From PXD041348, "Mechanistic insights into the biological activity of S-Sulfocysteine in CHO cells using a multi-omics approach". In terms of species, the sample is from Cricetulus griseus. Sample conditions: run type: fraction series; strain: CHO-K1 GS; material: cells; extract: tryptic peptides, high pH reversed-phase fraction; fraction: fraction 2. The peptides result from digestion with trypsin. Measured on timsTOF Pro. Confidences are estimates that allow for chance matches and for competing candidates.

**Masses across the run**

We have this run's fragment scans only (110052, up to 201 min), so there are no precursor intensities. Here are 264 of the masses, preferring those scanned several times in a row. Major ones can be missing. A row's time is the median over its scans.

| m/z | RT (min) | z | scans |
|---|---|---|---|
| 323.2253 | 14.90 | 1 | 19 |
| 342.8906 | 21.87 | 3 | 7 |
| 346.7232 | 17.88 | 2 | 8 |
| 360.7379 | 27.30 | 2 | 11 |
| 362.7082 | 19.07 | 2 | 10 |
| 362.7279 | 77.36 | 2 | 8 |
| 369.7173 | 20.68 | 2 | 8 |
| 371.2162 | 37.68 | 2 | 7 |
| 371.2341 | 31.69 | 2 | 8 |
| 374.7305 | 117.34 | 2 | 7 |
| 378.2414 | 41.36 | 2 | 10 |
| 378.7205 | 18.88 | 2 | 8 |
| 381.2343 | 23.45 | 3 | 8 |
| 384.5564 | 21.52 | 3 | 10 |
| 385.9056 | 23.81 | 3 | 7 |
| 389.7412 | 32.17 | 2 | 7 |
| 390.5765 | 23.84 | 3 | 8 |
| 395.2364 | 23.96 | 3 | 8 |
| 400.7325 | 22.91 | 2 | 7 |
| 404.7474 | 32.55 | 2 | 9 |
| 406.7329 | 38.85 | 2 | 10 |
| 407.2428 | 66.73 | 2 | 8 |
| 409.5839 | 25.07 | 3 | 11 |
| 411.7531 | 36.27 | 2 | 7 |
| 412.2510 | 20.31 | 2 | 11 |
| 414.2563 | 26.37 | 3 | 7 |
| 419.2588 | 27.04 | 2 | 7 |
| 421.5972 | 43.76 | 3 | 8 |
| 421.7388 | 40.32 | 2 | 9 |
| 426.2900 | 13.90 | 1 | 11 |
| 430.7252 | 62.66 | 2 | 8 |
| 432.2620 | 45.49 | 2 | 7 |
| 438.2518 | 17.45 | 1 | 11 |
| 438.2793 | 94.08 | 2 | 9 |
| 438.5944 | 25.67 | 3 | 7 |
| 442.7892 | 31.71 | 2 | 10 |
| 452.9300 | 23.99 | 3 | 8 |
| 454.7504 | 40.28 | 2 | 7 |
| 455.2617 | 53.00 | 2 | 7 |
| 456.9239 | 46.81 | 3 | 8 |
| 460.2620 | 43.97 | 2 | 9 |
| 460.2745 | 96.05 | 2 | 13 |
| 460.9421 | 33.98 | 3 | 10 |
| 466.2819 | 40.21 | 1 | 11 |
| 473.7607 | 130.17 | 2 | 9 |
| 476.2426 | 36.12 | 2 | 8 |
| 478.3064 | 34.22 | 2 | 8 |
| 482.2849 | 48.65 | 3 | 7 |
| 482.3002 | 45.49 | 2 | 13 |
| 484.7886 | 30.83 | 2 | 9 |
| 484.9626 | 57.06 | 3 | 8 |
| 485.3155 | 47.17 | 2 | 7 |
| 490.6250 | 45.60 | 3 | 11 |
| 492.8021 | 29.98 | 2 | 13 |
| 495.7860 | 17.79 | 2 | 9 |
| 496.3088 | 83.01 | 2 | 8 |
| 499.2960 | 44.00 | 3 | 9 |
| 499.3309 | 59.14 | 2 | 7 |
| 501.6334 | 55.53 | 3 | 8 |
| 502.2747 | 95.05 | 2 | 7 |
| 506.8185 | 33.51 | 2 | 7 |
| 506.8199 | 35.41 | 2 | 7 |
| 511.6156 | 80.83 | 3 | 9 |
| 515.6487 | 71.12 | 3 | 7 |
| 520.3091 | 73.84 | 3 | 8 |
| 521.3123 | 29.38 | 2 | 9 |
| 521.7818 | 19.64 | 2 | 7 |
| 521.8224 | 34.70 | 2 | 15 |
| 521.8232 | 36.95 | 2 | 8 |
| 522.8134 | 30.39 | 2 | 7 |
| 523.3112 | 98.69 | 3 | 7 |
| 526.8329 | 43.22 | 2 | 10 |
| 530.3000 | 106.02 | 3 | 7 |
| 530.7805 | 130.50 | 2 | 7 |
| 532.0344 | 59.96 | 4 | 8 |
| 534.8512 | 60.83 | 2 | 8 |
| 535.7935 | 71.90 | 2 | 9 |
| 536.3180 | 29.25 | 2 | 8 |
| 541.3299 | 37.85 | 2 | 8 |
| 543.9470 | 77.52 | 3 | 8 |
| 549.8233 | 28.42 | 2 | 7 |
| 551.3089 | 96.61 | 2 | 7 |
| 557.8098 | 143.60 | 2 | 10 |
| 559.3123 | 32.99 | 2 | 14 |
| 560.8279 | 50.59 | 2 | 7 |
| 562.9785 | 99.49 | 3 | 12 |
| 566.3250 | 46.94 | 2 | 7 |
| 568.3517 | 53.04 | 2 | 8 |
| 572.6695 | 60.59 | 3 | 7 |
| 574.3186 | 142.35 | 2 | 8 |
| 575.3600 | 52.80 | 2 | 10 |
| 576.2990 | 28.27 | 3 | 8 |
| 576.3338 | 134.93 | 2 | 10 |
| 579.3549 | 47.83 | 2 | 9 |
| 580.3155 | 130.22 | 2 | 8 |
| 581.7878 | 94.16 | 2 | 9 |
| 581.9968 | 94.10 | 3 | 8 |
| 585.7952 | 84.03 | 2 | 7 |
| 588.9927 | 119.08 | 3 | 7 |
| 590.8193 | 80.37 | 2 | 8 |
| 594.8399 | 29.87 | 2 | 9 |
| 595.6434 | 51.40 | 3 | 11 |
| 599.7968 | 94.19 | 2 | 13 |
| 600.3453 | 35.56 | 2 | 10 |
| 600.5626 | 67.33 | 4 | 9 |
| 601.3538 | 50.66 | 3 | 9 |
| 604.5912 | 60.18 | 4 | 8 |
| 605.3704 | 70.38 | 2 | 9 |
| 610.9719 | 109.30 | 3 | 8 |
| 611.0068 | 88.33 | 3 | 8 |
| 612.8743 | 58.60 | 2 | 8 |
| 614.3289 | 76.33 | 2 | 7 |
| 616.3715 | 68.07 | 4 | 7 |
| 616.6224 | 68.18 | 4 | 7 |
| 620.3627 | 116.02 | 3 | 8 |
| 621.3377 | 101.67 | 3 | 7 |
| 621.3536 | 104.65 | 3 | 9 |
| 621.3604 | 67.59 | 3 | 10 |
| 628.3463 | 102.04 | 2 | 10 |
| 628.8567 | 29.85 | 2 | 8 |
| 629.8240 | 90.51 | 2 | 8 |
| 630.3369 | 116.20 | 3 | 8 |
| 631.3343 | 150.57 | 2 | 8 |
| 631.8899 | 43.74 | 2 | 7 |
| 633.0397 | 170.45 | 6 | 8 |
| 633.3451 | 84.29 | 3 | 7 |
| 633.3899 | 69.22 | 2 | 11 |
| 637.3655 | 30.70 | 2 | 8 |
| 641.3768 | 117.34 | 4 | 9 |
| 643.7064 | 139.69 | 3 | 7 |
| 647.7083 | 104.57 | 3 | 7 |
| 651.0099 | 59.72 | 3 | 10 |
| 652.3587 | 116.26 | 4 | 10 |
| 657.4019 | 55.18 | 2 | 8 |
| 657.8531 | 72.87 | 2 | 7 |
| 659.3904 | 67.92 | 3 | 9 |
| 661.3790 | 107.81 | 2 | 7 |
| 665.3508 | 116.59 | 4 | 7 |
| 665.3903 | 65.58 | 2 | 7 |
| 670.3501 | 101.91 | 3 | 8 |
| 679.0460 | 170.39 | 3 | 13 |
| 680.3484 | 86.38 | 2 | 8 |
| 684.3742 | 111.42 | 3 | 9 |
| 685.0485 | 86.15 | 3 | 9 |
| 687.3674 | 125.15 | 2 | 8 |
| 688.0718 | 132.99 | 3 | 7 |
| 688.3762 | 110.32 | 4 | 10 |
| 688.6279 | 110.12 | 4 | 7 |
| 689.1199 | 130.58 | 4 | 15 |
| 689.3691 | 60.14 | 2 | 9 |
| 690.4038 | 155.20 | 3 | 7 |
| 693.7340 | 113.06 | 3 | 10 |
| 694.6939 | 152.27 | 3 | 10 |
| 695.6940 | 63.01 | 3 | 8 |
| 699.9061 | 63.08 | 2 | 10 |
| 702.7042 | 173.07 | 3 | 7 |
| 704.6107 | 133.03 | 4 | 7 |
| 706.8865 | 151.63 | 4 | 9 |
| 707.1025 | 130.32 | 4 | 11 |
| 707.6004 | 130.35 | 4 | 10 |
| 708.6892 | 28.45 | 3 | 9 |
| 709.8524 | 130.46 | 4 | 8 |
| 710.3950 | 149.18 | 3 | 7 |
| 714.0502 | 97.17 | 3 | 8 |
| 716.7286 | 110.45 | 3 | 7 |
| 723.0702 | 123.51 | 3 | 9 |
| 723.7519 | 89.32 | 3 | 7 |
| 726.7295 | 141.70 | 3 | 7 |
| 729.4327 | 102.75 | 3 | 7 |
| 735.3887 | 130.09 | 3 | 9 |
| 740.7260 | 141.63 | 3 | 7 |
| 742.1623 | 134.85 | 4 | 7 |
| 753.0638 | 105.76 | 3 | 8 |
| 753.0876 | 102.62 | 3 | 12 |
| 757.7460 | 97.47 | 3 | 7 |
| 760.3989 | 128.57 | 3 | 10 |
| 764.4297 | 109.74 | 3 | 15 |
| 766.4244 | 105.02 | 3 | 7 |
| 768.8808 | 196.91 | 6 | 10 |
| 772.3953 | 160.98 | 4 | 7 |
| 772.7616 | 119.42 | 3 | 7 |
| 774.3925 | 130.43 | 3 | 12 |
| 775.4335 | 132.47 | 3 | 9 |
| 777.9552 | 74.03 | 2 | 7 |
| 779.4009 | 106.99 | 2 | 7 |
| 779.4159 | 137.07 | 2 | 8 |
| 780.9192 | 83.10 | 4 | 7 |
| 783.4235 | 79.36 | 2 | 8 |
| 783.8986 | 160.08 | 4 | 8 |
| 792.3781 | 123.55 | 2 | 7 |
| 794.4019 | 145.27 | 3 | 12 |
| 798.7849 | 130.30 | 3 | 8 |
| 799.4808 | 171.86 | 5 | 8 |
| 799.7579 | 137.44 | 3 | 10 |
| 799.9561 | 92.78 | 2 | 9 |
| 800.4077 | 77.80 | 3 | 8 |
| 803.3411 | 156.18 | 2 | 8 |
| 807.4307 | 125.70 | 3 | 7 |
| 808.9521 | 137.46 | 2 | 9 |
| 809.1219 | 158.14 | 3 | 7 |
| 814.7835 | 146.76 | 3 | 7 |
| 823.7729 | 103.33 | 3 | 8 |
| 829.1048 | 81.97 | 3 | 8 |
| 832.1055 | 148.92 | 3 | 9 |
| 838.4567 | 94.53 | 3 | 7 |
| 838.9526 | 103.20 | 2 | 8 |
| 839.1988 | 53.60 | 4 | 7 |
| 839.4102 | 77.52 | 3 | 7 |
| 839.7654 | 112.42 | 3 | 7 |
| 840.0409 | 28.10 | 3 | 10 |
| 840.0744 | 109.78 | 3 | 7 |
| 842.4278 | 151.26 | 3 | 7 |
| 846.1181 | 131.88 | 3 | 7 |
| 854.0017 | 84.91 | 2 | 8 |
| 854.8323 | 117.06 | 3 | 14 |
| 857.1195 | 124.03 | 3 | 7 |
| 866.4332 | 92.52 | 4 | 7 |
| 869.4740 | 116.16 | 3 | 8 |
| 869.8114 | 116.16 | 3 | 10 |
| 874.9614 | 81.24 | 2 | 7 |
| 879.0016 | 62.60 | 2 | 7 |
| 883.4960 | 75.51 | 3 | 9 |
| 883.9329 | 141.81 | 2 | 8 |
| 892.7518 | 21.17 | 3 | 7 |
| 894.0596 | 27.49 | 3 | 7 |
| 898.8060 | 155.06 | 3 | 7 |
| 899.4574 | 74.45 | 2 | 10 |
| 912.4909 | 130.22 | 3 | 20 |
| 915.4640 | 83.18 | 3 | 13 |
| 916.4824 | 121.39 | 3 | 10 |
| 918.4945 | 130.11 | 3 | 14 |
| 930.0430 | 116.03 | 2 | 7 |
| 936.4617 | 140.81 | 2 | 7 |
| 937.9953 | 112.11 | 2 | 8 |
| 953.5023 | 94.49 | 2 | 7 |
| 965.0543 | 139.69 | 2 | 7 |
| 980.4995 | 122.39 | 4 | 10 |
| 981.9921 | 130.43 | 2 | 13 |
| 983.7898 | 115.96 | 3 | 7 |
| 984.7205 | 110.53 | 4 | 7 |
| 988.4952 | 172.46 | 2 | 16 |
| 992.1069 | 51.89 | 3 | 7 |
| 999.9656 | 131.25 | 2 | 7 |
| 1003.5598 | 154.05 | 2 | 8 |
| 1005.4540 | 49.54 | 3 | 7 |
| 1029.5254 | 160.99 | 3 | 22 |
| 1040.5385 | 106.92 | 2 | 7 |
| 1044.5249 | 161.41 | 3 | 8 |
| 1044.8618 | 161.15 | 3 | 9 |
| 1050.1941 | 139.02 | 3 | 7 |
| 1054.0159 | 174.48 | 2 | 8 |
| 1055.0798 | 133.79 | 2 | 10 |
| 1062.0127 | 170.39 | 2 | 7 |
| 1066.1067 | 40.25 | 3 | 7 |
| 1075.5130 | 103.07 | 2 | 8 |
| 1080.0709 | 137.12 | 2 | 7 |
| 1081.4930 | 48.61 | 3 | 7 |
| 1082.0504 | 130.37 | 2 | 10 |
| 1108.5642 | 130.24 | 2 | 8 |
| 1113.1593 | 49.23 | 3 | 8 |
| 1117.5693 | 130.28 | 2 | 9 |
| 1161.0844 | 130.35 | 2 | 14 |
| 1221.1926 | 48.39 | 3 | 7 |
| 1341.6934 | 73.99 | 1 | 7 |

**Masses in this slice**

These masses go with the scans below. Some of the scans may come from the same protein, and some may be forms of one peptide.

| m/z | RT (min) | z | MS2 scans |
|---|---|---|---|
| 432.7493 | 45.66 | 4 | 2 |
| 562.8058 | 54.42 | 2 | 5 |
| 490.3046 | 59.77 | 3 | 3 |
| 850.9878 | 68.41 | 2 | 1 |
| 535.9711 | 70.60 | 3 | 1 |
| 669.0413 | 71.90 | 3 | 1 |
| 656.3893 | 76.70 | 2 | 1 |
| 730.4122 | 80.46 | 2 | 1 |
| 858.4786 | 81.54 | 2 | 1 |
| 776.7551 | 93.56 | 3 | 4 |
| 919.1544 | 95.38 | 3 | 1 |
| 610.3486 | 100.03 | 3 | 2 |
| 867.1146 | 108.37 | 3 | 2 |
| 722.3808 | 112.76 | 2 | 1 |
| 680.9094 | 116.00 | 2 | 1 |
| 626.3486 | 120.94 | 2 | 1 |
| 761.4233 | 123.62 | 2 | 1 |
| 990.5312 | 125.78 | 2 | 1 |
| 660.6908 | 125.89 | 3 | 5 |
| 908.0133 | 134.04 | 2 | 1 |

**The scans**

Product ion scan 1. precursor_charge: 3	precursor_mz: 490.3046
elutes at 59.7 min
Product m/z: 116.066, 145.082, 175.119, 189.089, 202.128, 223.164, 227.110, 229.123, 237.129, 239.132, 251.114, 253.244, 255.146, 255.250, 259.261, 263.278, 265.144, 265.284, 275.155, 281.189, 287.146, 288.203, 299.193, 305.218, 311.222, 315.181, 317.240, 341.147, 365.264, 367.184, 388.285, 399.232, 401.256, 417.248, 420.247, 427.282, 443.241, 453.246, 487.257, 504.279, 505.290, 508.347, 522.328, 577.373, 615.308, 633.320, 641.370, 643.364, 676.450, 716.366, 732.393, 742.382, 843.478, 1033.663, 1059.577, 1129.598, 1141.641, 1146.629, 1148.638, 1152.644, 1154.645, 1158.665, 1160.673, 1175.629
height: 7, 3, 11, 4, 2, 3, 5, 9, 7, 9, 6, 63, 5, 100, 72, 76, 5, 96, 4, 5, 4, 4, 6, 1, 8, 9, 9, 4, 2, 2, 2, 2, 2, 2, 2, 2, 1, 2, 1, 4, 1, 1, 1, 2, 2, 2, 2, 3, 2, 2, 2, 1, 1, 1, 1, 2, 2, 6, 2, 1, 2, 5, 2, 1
Best hit: [TMTpro]-K[TMTpro]EVSELR
Probability correct: 85%
Lower-ranked matches: another sequence or form (prob. 15%)
Protein: Neuron navigator 1 (Nav1, A0A9J7K861)
Explained peaks:
* 175.119 = y1
* 288.203 = y2
* 417.248 = y3
* 504.279 = y4
* 732.393 = y6
* 399.232 = y3-H2O
* 487.257 = y4-NH3
* 305.218 = intact tag

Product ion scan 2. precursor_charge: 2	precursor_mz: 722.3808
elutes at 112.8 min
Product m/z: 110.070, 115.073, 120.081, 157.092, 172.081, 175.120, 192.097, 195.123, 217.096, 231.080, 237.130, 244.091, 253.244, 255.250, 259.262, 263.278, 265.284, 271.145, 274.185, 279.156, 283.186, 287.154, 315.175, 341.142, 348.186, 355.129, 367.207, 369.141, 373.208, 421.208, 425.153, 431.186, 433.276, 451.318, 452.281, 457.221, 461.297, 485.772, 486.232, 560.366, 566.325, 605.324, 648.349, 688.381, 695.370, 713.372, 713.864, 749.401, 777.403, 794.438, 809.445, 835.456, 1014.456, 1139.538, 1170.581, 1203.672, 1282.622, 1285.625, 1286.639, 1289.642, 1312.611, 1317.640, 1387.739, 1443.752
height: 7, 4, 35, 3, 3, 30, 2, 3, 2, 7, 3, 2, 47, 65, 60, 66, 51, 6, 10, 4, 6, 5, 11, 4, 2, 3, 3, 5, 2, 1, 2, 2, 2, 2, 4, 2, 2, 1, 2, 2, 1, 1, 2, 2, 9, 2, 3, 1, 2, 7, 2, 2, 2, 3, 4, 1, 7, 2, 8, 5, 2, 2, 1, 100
Best hit: [TMTpro]-FNEVFNDVR
Probability correct: 70%
Lower-ranked matches: another sequence or form (prob. 30%)
Protein: F-actin-capping protein subunit alpha (Capza1, A0A8C2LCE2), if the peptide is right
Explained peaks:
* 175.120 = y1
* 274.185 = y2
* 749.401 = y6
* 452.281 = b1
* 566.325 = b2
* 695.370 = b3
* 794.438 = b4
* 1170.581 = b7
* 486.232 = y4-NH3
* 777.403 = b4-NH3
* 713.372 = precursor-H2O^2
* 713.864 = precursor-NH3^2
* 1443.752 = precursor
* 120.081 = imm F

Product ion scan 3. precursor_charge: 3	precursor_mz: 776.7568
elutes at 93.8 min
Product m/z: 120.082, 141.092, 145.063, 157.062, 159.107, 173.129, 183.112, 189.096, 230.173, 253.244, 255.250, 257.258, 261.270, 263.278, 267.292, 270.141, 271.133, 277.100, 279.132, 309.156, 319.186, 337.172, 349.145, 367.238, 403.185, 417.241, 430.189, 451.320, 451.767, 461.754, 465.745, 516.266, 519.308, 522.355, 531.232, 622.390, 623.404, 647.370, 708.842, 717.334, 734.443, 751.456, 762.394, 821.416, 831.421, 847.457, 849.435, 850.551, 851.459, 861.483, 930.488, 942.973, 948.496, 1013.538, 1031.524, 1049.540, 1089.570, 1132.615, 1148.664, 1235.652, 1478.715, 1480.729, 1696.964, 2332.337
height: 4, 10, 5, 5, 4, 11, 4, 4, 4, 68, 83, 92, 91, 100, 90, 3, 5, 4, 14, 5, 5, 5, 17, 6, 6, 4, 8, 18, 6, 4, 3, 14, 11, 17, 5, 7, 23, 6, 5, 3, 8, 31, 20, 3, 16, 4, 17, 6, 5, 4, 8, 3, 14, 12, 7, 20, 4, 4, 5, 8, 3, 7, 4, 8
Best hit: [TMTpro]-DVQDSVTVSNEVQTAK[TMTpro]
Probability correct: 99%
Protein: F-actin-capping protein subunit alpha (Capza1, A0A8C2LCE2)
Explained peaks:
* 451.320 = y1
* 522.355 = y2
* 623.404 = y3
* 751.456 = y4
* 519.308 = b2
* 647.370 = b3
* 762.394 = b4
* 849.435 = b5
* 948.496 = b6
* 1049.540 = b7
* 1235.652 = b9
* 1478.715 = b11
* 734.443 = y4-NH3
* 831.421 = b5-H2O
* 930.488 = b6-H2O
* 1031.524 = b7-H2O
* 403.185 = internal DSVT

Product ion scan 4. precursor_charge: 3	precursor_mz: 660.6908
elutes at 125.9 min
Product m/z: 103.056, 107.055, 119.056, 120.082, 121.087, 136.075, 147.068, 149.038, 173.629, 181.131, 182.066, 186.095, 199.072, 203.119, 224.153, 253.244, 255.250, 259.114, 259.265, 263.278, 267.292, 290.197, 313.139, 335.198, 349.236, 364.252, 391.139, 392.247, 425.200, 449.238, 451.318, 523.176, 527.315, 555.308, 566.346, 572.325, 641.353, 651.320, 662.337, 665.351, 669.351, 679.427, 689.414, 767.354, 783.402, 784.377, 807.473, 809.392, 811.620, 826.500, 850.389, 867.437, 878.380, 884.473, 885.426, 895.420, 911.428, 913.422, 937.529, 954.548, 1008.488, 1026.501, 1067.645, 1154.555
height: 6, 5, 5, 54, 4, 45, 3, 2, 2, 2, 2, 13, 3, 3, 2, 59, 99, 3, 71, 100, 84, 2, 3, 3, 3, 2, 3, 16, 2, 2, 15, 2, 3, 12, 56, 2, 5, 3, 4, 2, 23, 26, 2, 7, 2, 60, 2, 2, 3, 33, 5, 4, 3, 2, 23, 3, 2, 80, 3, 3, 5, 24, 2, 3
Best hit: [TMTpro]-SYNDELQFLDK[TMTpro]
Probability correct: 99%
Protein: RNA-splicing ligase RtcB homolog (Rtcb, A0A061IPK2)
Explained peaks:
* 451.318 = y1
* 566.346 = y2
* 679.427 = y3
* 826.500 = y4
* 954.548 = y5
* 1067.645 = y6
* 392.247 = b1
* 555.308 = b2
* 669.351 = b3
* 784.377 = b4
* 913.422 = b5
* 1026.501 = b6
* 1154.555 = b7
* 937.529 = y5-NH3
* 767.354 = b4-NH3
* 895.420 = b5-H2O
* 1008.488 = b6-H2O
* 364.252 = a1
* 527.315 = a2
* 641.353 = a3
* 885.426 = a5
* 120.082 = imm F
* 136.075 = imm Y
* 121.087 = imm F M+1

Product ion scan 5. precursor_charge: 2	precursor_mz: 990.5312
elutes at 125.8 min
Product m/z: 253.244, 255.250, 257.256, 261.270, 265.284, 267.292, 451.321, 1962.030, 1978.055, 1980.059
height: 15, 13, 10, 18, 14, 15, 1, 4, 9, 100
Best hit: [TMTpro]-SYNDELQFLDK[TMTpro]
Probability correct: 60%
Lower-ranked matches: another sequence or form (prob. 40%)
Protein: RNA-splicing ligase RtcB homolog (Rtcb, A0A061IPK2), if the peptide is right
Explained peaks:
* 451.321 = y1
* 1980.059 = precursor

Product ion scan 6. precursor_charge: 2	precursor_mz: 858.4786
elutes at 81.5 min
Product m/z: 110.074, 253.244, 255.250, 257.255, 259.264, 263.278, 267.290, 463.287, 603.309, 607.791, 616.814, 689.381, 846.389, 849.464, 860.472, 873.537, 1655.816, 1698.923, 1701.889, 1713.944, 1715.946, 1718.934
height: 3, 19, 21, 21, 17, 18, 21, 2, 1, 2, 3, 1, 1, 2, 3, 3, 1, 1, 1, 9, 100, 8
Best hit: [TMTpro]-ASPEGQDYLK[TMTpro]
Probability correct: 50%
Lower-ranked matches: another sequence or form (prob. 50%)
Protein: RNA-splicing ligase RtcB homolog (Rtcb, A0A061IPK2), if the peptide is right
Explained peaks:
* 463.287 = b2
* 689.381 = b4
* 849.464 = precursor-H2O^2
* 1715.946 = precursor

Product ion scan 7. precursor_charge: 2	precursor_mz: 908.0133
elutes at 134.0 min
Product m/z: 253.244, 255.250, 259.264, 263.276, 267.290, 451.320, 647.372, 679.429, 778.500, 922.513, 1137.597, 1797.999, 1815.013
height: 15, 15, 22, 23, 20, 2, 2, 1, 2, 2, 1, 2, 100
Best hit: [TMTpro]-NLDFQDVLDK[TMTpro]
Probability correct: 90%
Protein: RNA-splicing ligase RtcB homolog (Rtcb, A0A061IPK2)
Explained peaks:
* 451.320 = y1
* 679.429 = y3
* 778.500 = y4
* 647.372 = b3
* 922.513 = b5
* 1815.013 = precursor

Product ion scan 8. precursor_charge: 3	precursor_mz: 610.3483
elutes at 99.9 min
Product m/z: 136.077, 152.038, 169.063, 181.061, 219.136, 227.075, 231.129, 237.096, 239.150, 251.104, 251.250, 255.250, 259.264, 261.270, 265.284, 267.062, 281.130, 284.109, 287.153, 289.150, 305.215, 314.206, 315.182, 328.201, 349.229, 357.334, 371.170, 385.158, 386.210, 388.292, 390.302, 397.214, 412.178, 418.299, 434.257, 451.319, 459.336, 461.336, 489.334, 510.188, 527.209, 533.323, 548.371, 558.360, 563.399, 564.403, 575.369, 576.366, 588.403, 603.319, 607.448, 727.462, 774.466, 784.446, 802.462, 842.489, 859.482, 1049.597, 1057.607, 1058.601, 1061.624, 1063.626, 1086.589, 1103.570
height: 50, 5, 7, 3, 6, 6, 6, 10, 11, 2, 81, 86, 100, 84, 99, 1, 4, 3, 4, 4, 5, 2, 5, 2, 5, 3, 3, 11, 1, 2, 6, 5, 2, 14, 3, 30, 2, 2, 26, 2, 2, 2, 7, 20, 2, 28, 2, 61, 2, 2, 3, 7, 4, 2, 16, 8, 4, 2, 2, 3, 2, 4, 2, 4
Best hit: [TMTpro]-IASPEGQDYLK[TMTpro]
Probability correct: 99%
Protein: RNA-splicing ligase RtcB homolog (Rtcb, A0A061IPK2)
Explained peaks:
* 451.319 = y1
* 564.403 = y2
* 727.462 = y3
* 842.489 = y4
* 418.299 = b1
* 489.334 = b2
* 576.366 = b3
* 802.462 = b5
* 859.482 = b6
* 558.360 = b3-H2O
* 784.446 = b5-H2O
* 390.302 = a1
* 461.336 = a2
* 548.371 = a3
* 774.466 = a5
* 527.209 = internal PEGQD
* 136.077 = imm Y
* 305.215 = intact tag

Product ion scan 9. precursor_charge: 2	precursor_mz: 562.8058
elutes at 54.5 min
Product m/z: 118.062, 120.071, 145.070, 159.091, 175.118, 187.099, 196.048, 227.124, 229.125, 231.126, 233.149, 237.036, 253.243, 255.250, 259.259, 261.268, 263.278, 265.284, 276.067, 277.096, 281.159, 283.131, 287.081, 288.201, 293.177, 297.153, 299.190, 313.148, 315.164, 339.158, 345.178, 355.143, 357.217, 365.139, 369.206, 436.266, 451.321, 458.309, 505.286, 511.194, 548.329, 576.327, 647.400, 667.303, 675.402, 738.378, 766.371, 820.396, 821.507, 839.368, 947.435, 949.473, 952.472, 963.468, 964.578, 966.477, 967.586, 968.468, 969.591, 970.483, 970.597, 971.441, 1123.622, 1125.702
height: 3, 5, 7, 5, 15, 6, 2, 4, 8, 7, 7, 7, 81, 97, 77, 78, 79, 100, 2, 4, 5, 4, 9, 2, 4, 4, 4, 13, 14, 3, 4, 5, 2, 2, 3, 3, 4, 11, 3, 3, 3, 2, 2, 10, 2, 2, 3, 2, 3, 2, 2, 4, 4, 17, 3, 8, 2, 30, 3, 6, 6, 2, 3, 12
Best hit: [TMTpro]-SC[Carbamidomethyl]DVALR
Probability correct: 30%
Lower-ranked matches: another sequence or form (prob. 70%)
Protein: F-actin-capping protein subunit alpha (Capza1, A0A8C2LCE2), if the peptide is right
Explained peaks:
* 175.118 = y1
* 288.201 = y2
* 458.309 = y4
* 667.303 = b3
* 766.371 = b4
* 738.378 = a4

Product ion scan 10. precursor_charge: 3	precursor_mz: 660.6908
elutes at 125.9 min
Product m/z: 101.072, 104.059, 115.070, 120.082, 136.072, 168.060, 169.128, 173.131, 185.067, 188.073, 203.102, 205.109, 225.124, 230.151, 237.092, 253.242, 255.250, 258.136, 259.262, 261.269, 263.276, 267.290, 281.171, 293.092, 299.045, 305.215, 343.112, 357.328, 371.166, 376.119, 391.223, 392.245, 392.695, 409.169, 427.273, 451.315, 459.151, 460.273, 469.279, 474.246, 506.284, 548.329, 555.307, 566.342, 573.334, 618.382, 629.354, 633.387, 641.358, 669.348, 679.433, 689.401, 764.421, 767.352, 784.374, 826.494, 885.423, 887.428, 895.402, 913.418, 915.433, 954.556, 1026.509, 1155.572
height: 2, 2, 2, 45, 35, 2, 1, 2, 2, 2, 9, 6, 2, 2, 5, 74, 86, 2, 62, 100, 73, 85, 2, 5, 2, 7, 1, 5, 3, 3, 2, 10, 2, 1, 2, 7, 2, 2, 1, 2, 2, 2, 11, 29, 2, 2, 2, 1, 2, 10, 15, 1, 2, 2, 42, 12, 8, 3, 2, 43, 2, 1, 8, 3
The same precursor as scan 4 and at about the same time. Recurring here: scan 4's b4, b5, b6, y1, y2, y3, y4 and y5.
Best hit: [TMTpro]-SYNDELQFLDK[TMTpro]
Probability correct: 99%
Protein: RNA-splicing ligase RtcB homolog (Rtcb, A0A061IPK2)
Explained peaks:
* 451.315 = y1
* 566.342 = y2
* 679.433 = y3
* 826.494 = y4
* 954.556 = y5
* 392.245 = b1
* 555.307 = b2
* 669.348 = b3
* 784.374 = b4
* 913.418 = b5
* 1026.509 = b6
* 548.329 = y2-H2O
* 767.352 = b4-NH3
* 895.402 = b5-H2O
* 641.358 = a3
* 885.423 = a5
* 101.072 = imm Q
* 120.082 = imm F
* 305.215 = intact tag

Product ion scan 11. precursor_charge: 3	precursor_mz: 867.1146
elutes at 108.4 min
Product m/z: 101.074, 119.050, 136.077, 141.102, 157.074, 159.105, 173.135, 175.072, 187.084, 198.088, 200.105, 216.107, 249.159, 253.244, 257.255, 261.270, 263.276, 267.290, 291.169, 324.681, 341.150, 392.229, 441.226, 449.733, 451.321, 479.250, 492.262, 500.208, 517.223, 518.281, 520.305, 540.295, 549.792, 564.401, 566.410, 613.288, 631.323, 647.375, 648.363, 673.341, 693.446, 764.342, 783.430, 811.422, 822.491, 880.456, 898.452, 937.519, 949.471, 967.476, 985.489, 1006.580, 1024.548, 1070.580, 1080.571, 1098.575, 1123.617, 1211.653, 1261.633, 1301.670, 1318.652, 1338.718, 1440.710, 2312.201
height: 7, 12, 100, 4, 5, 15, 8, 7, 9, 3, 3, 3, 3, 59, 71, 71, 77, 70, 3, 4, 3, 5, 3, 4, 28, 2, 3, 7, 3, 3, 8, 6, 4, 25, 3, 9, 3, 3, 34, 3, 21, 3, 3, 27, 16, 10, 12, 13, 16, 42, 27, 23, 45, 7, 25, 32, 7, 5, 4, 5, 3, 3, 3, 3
Best hit: [TMTpro]-SQQYSSIYGASVSDEELK[TMTpro]
Probability correct: 99%
Protein: Coiled-coil-helix-coiled-coil-helix domain containing 3 (Chchd3, G3HH22)
Explained peaks:
* 451.321 = y1
* 564.401 = y2
* 693.446 = y3
* 822.491 = y4
* 937.519 = y5
* 1024.548 = y6
* 1123.617 = y7
* 1338.718 = y10
* 520.305 = b2
* 648.363 = b3
* 811.422 = b4
* 898.452 = b5
* 985.489 = b6
* 1098.575 = b7
* 1261.633 = b8
* 1318.652 = b9
* 880.456 = b5-H2O
* 967.476 = b6-H2O
* 1080.571 = b7-H2O
* 783.430 = a4
* 1070.580 = a7
* 175.072 = internal SS
* 136.077 = imm Y

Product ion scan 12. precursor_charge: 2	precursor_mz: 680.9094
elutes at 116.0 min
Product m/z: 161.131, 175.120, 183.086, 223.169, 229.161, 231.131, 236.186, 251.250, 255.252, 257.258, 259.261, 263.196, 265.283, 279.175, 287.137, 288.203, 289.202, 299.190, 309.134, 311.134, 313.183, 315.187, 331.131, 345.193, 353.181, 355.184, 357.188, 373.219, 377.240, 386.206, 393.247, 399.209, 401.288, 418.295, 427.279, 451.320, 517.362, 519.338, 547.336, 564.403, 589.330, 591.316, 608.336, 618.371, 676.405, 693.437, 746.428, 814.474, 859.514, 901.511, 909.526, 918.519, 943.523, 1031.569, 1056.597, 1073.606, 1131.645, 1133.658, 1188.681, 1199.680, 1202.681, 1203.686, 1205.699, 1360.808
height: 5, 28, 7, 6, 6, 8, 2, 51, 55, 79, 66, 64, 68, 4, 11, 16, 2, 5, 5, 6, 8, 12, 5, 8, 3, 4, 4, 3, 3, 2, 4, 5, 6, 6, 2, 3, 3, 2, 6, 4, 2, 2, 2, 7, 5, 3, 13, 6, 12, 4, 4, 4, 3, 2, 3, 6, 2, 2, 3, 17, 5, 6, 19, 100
Best hit: [TMTpro]-LEAQLVDLR
Probability correct: 90%
Protein: Golgi-associated PDZ and coiled-coil motif-containing protein (Gopc, A0A8C2QGM2)
Explained peaks:
* 175.120 = y1
* 288.203 = y2
* 814.474 = y7
* 943.523 = y8
* 418.295 = b1
* 547.336 = b2
* 618.371 = b3
* 746.428 = b4
* 859.514 = b5
* 1073.606 = b7
* 386.206 = y3-NH3
* 299.190 = y5-H2O^2
* 1056.597 = b7-NH3
* 519.338 = a2
* 1360.808 = precursor

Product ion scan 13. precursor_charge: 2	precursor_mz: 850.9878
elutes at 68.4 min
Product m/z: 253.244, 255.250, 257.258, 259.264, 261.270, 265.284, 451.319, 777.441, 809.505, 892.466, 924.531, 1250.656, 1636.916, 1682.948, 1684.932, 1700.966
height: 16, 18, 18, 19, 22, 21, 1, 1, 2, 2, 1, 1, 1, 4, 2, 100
Best hit: [TMTpro]-TGQSVDSGTIK[TMTpro]
Probability correct: 90%
Protein: Golgi-associated PDZ and coiled-coil motif-containing protein (Gopc, A0A8C2QGM2)
Explained peaks:
* 451.319 = y1
* 809.505 = y5
* 924.531 = y6
* 777.441 = b5
* 892.466 = b6
* 1250.656 = b10
* 1700.966 = precursor

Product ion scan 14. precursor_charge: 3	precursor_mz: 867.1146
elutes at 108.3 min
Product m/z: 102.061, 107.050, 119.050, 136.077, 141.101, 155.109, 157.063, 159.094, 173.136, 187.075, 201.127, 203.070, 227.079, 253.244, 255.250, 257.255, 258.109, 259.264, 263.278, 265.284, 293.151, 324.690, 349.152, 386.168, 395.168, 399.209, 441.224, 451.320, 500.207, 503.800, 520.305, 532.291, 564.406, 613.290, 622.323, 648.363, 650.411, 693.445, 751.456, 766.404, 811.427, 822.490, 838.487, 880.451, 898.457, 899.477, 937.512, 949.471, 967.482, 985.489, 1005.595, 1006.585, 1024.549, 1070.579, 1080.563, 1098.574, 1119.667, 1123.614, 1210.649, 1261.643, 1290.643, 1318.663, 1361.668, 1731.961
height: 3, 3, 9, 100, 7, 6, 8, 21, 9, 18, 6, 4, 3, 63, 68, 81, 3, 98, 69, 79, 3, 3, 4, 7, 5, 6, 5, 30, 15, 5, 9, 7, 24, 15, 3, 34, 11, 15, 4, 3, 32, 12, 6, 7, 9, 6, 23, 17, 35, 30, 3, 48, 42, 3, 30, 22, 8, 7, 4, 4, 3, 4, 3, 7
The same precursor as scan 11 and at about the same time. Shared peaks include that scan's b9, y1, y2, y3, y4, y5, y6 and y7.
Best hit: [TMTpro]-SQQYSSIYGASVSDEELK[TMTpro]
Probability correct: 99%
Protein: Coiled-coil-helix-coiled-coil-helix domain containing 3 (Chchd3, G3HH22)
Explained peaks:
* 451.320 = y1
* 564.406 = y2
* 693.445 = y3
* 822.490 = y4
* 937.512 = y5
* 1024.549 = y6
* 1123.614 = y7
* 1210.649 = y8
* 520.305 = b2
* 648.363 = b3
* 811.427 = b4
* 898.457 = b5
* 985.489 = b6
* 1098.574 = b7
* 1261.643 = b8
* 1318.663 = b9
* 880.451 = b5-H2O
* 967.482 = b6-H2O
* 1080.563 = b7-H2O
* 1070.579 = a7
* 136.077 = imm Y

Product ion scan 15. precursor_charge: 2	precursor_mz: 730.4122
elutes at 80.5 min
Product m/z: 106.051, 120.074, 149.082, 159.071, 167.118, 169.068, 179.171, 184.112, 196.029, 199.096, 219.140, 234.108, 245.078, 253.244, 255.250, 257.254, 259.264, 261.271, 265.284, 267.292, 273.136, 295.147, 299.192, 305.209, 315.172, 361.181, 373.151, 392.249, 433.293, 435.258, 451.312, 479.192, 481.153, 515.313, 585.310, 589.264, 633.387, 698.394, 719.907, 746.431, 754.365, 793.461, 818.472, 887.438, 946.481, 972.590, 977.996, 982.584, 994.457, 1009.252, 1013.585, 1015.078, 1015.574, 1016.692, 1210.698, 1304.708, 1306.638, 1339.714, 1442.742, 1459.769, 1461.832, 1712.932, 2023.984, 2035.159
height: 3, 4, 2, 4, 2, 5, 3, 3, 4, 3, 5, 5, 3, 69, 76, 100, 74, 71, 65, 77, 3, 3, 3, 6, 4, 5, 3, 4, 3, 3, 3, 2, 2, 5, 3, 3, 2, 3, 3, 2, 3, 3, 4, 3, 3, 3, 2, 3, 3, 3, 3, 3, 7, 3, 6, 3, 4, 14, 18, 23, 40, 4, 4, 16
Best hit: none found

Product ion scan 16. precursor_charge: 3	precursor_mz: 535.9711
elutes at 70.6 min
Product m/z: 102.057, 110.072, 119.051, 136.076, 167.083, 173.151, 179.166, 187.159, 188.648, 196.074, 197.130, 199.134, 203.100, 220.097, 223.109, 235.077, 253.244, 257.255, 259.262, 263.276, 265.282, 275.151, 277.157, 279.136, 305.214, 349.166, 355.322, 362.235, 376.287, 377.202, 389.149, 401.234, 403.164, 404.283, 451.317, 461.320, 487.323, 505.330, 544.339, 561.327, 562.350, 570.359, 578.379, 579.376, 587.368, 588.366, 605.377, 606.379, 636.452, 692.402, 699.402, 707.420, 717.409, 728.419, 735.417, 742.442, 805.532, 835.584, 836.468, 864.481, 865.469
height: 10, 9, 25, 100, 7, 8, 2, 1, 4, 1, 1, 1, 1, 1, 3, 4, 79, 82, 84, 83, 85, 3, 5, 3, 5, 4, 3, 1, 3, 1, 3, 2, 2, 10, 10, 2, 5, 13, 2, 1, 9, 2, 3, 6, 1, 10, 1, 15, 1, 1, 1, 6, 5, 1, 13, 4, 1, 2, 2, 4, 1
Best hit: [TMTpro]-VTTEEYQK[TMTpro]
Probability correct: 99%
Protein: Coiled-coil-helix-coiled-coil-helix domain containing 3 (Chchd3, G3HH22)
Explained peaks:
* 451.317 = y1
* 579.376 = y2
* 742.442 = y3
* 404.283 = b1
* 505.330 = b2
* 606.379 = b3
* 735.417 = b4
* 562.350 = y2-NH3
* 487.323 = b2-H2O
* 588.366 = b3-H2O
* 717.409 = b4-H2O
* 376.287 = a1
* 578.379 = a3
* 707.420 = a4
* 136.076 = imm Y
* 305.214 = intact tag

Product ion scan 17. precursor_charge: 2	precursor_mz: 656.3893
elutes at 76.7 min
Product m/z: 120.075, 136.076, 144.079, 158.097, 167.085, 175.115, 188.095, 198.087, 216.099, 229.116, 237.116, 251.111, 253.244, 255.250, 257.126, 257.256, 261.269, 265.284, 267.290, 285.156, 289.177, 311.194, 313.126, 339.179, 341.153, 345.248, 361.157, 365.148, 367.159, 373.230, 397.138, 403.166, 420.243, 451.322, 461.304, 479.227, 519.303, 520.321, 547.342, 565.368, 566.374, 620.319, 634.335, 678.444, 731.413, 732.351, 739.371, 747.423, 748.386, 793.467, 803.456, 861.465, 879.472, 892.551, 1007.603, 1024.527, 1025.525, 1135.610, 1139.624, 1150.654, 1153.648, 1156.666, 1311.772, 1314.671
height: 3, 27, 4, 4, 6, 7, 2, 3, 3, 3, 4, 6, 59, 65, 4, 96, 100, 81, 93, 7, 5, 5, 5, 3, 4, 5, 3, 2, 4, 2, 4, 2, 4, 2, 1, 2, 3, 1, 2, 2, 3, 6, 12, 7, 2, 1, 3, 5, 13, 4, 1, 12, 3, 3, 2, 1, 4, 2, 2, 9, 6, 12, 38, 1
Best hit: [TMTpro]-DVDGGLK[TMTpro]
Probability correct: 60%
Lower-ranked matches: another sequence or form (prob. 40%)
Protein: F-actin-capping protein subunit alpha (Capza1, A0A8C2LCE2), if the peptide is right
Explained peaks:
* 451.322 = y1
* 678.444 = y4
* 793.467 = y5
* 892.551 = y6
* 420.243 = b1
* 519.303 = b2
* 634.335 = b3
* 748.386 = b5
* 861.465 = b6
* 1311.772 = precursor

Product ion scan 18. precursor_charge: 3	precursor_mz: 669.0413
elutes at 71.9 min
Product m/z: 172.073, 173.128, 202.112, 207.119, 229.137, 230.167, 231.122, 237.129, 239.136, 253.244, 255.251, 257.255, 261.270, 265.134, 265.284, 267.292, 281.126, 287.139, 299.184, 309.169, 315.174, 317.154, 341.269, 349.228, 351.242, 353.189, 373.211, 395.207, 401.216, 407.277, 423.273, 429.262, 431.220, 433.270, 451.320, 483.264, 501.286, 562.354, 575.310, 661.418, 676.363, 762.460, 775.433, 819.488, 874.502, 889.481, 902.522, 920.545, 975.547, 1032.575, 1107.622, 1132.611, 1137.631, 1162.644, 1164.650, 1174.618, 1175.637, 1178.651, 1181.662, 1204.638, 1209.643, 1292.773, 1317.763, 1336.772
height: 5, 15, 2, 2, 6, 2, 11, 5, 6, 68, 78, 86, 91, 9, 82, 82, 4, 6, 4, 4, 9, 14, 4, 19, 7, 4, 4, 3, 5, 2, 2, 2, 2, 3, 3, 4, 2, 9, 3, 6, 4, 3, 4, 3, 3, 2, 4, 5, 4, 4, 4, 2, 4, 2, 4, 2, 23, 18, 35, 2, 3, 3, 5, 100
Best hit: no reliable match
A peptide near this m/z would explain some peaks: [TMTpro]-GTVVTGTLER (2+), giving b3 562.354, b4 661.418, y6 676.363, y7 775.433, b6 819.488, y8 874.502, y9 975.547

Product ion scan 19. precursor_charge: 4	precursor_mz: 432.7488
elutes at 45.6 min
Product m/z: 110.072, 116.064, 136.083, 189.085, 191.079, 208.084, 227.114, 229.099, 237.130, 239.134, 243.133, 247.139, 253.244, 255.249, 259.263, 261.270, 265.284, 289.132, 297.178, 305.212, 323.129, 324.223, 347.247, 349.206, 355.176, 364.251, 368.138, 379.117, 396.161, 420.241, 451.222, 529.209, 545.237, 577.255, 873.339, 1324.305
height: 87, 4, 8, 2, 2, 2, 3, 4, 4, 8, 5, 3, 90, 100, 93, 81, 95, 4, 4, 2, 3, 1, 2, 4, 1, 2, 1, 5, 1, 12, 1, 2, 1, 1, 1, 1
Best hit: none found

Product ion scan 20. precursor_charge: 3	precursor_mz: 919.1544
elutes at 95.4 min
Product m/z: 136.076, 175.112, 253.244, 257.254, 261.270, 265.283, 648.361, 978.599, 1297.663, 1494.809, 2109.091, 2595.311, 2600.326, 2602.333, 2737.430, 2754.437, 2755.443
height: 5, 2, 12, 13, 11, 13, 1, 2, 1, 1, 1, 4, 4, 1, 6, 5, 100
Against scan 11, this peptide measures about 156.12 Da heavier. The peaks in common include scan 11's b3. Moved by the same mass: that scan's y4 to 978.599 (y5 here), y10 to 1494.809 (y11 here).
Best hit: [TMTpro]-SQQYSSIYGASVSDEELK[TMTpro]R
Probability correct: 60%
Lower-ranked matches: another sequence or form (prob. 40%)
Protein: Coiled-coil-helix-coiled-coil-helix domain containing 3 (Chchd3, G3HH22), if the peptide is right
Explained peaks:
* 978.599 = y5
* 1494.809 = y11
* 648.361 = b3
* 2755.443 = precursor
* 136.076 = imm Y

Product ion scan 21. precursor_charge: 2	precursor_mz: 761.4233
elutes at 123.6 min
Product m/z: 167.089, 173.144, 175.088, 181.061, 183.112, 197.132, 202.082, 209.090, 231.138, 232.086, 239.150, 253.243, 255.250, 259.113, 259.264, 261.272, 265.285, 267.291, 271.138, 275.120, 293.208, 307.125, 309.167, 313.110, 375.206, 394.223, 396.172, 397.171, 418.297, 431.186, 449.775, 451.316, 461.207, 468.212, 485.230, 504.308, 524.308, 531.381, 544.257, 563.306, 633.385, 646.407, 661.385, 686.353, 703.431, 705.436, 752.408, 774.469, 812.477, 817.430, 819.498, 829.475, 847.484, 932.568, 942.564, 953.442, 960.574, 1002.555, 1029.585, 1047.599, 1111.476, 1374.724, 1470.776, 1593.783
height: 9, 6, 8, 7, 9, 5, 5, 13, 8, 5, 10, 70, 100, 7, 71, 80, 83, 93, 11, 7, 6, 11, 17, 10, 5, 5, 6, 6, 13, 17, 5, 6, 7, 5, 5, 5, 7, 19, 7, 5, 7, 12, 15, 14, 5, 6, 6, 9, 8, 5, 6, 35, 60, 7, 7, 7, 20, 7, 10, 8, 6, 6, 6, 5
Best hit: no peptide assigned

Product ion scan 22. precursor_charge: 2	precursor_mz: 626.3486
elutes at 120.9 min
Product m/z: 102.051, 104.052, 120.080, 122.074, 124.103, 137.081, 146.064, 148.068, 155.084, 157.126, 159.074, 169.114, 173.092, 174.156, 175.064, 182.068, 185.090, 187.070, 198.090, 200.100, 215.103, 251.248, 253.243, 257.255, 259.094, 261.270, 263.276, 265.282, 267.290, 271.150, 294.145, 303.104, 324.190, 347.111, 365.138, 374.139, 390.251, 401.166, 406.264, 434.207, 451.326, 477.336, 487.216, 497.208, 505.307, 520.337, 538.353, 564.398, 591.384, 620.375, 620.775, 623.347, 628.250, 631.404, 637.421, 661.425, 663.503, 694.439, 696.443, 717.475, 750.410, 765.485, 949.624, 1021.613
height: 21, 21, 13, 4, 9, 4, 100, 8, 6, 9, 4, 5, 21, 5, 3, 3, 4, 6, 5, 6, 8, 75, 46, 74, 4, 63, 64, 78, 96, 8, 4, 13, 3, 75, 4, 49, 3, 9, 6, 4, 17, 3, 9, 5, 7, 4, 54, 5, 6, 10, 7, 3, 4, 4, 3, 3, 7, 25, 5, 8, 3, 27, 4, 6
Best hit: [Acetyl]-MEALAGVSK[TMTpro]
Probability correct: 99%
Protein: Methenyltetrahydrofolate synthase domain-containing protein (Mthfsd, A0A9J7FU08)
Explained peaks:
* 451.326 = y1
* 538.353 = y2
* 637.421 = y3
* 694.439 = y4
* 765.485 = y5
* 303.104 = b2
* 374.139 = b3
* 487.216 = b4
* 520.337 = y2-H2O
* 146.064 = a1
* 104.052 = imm M

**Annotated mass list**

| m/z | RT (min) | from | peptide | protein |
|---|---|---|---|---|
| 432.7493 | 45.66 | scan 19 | unknown | - |
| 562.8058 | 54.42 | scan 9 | [TMTpro]-SC[Carbamidomethyl]DVALR (only a guess) | Capza1, if the peptide is right |
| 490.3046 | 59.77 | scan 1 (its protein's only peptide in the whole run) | [TMTpro]-K[TMTpro]EVSELR | Nav1 (rests on one peptide) |
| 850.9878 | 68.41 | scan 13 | [TMTpro]-TGQSVDSGTIK[TMTpro] | Gopc |
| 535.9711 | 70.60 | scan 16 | [TMTpro]-VTTEEYQK[TMTpro] | Chchd3 |
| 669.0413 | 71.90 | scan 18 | unknown | - |
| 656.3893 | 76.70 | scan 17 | [TMTpro]-DVDGGLK[TMTpro] (uncertain) | Capza1, if the peptide is right |
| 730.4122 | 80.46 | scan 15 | unknown | - |
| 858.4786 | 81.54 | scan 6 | [TMTpro]-ASPEGQDYLK[TMTpro] (only a guess) | Rtcb, if the peptide is right |
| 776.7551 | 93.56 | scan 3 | [TMTpro]-DVQDSVTVSNEVQTAK[TMTpro] | Capza1 |
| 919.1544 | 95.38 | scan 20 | [TMTpro]-SQQYSSIYGASVSDEELK[TMTpro]R (uncertain) | Chchd3, if the peptide is right |
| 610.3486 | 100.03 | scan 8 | [TMTpro]-IASPEGQDYLK[TMTpro] | Rtcb |
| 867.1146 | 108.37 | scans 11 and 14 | [TMTpro]-SQQYSSIYGASVSDEELK[TMTpro] | Chchd3 |
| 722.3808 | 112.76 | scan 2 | [TMTpro]-FNEVFNDVR (uncertain) | Capza1, if the peptide is right |
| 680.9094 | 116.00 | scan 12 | [TMTpro]-LEAQLVDLR | Gopc |
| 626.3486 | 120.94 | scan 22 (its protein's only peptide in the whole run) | [Acetyl]-MEALAGVSK[TMTpro] | Mthfsd (rests on one peptide) |
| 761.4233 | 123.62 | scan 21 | unknown | - |
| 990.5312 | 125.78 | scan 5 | [TMTpro]-SYNDELQFLDK[TMTpro] (uncertain) | Rtcb, if the peptide is right |
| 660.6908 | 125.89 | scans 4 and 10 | [TMTpro]-SYNDELQFLDK[TMTpro] | Rtcb |
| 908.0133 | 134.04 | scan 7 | [TMTpro]-NLDFQDVLDK[TMTpro] | Rtcb |

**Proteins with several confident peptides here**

- Scans 4, 7, 8 and 10: 3 peptides of RNA-splicing ligase RtcB homolog (Rtcb, A0A061IPK2). These scans cover residues 4-14, 298-308 and 442-451 of its 505 residues. Scans 5 and 6 may belong here too.
- Scans 11, 14 and 16: 2 peptides of Coiled-coil-helix-coiled-coil-helix domain containing 3 (Chchd3, G3HH22). These scans cover residues 46-63 and 158-165 of its 227 residues. Scan 20 may belong here too.
- Scans 12 and 13: 2 peptides of Golgi-associated PDZ and coiled-coil motif-containing protein (Gopc, A0A8C2QGM2). These scans cover residues 95-103 and 138-148 of its 462 residues.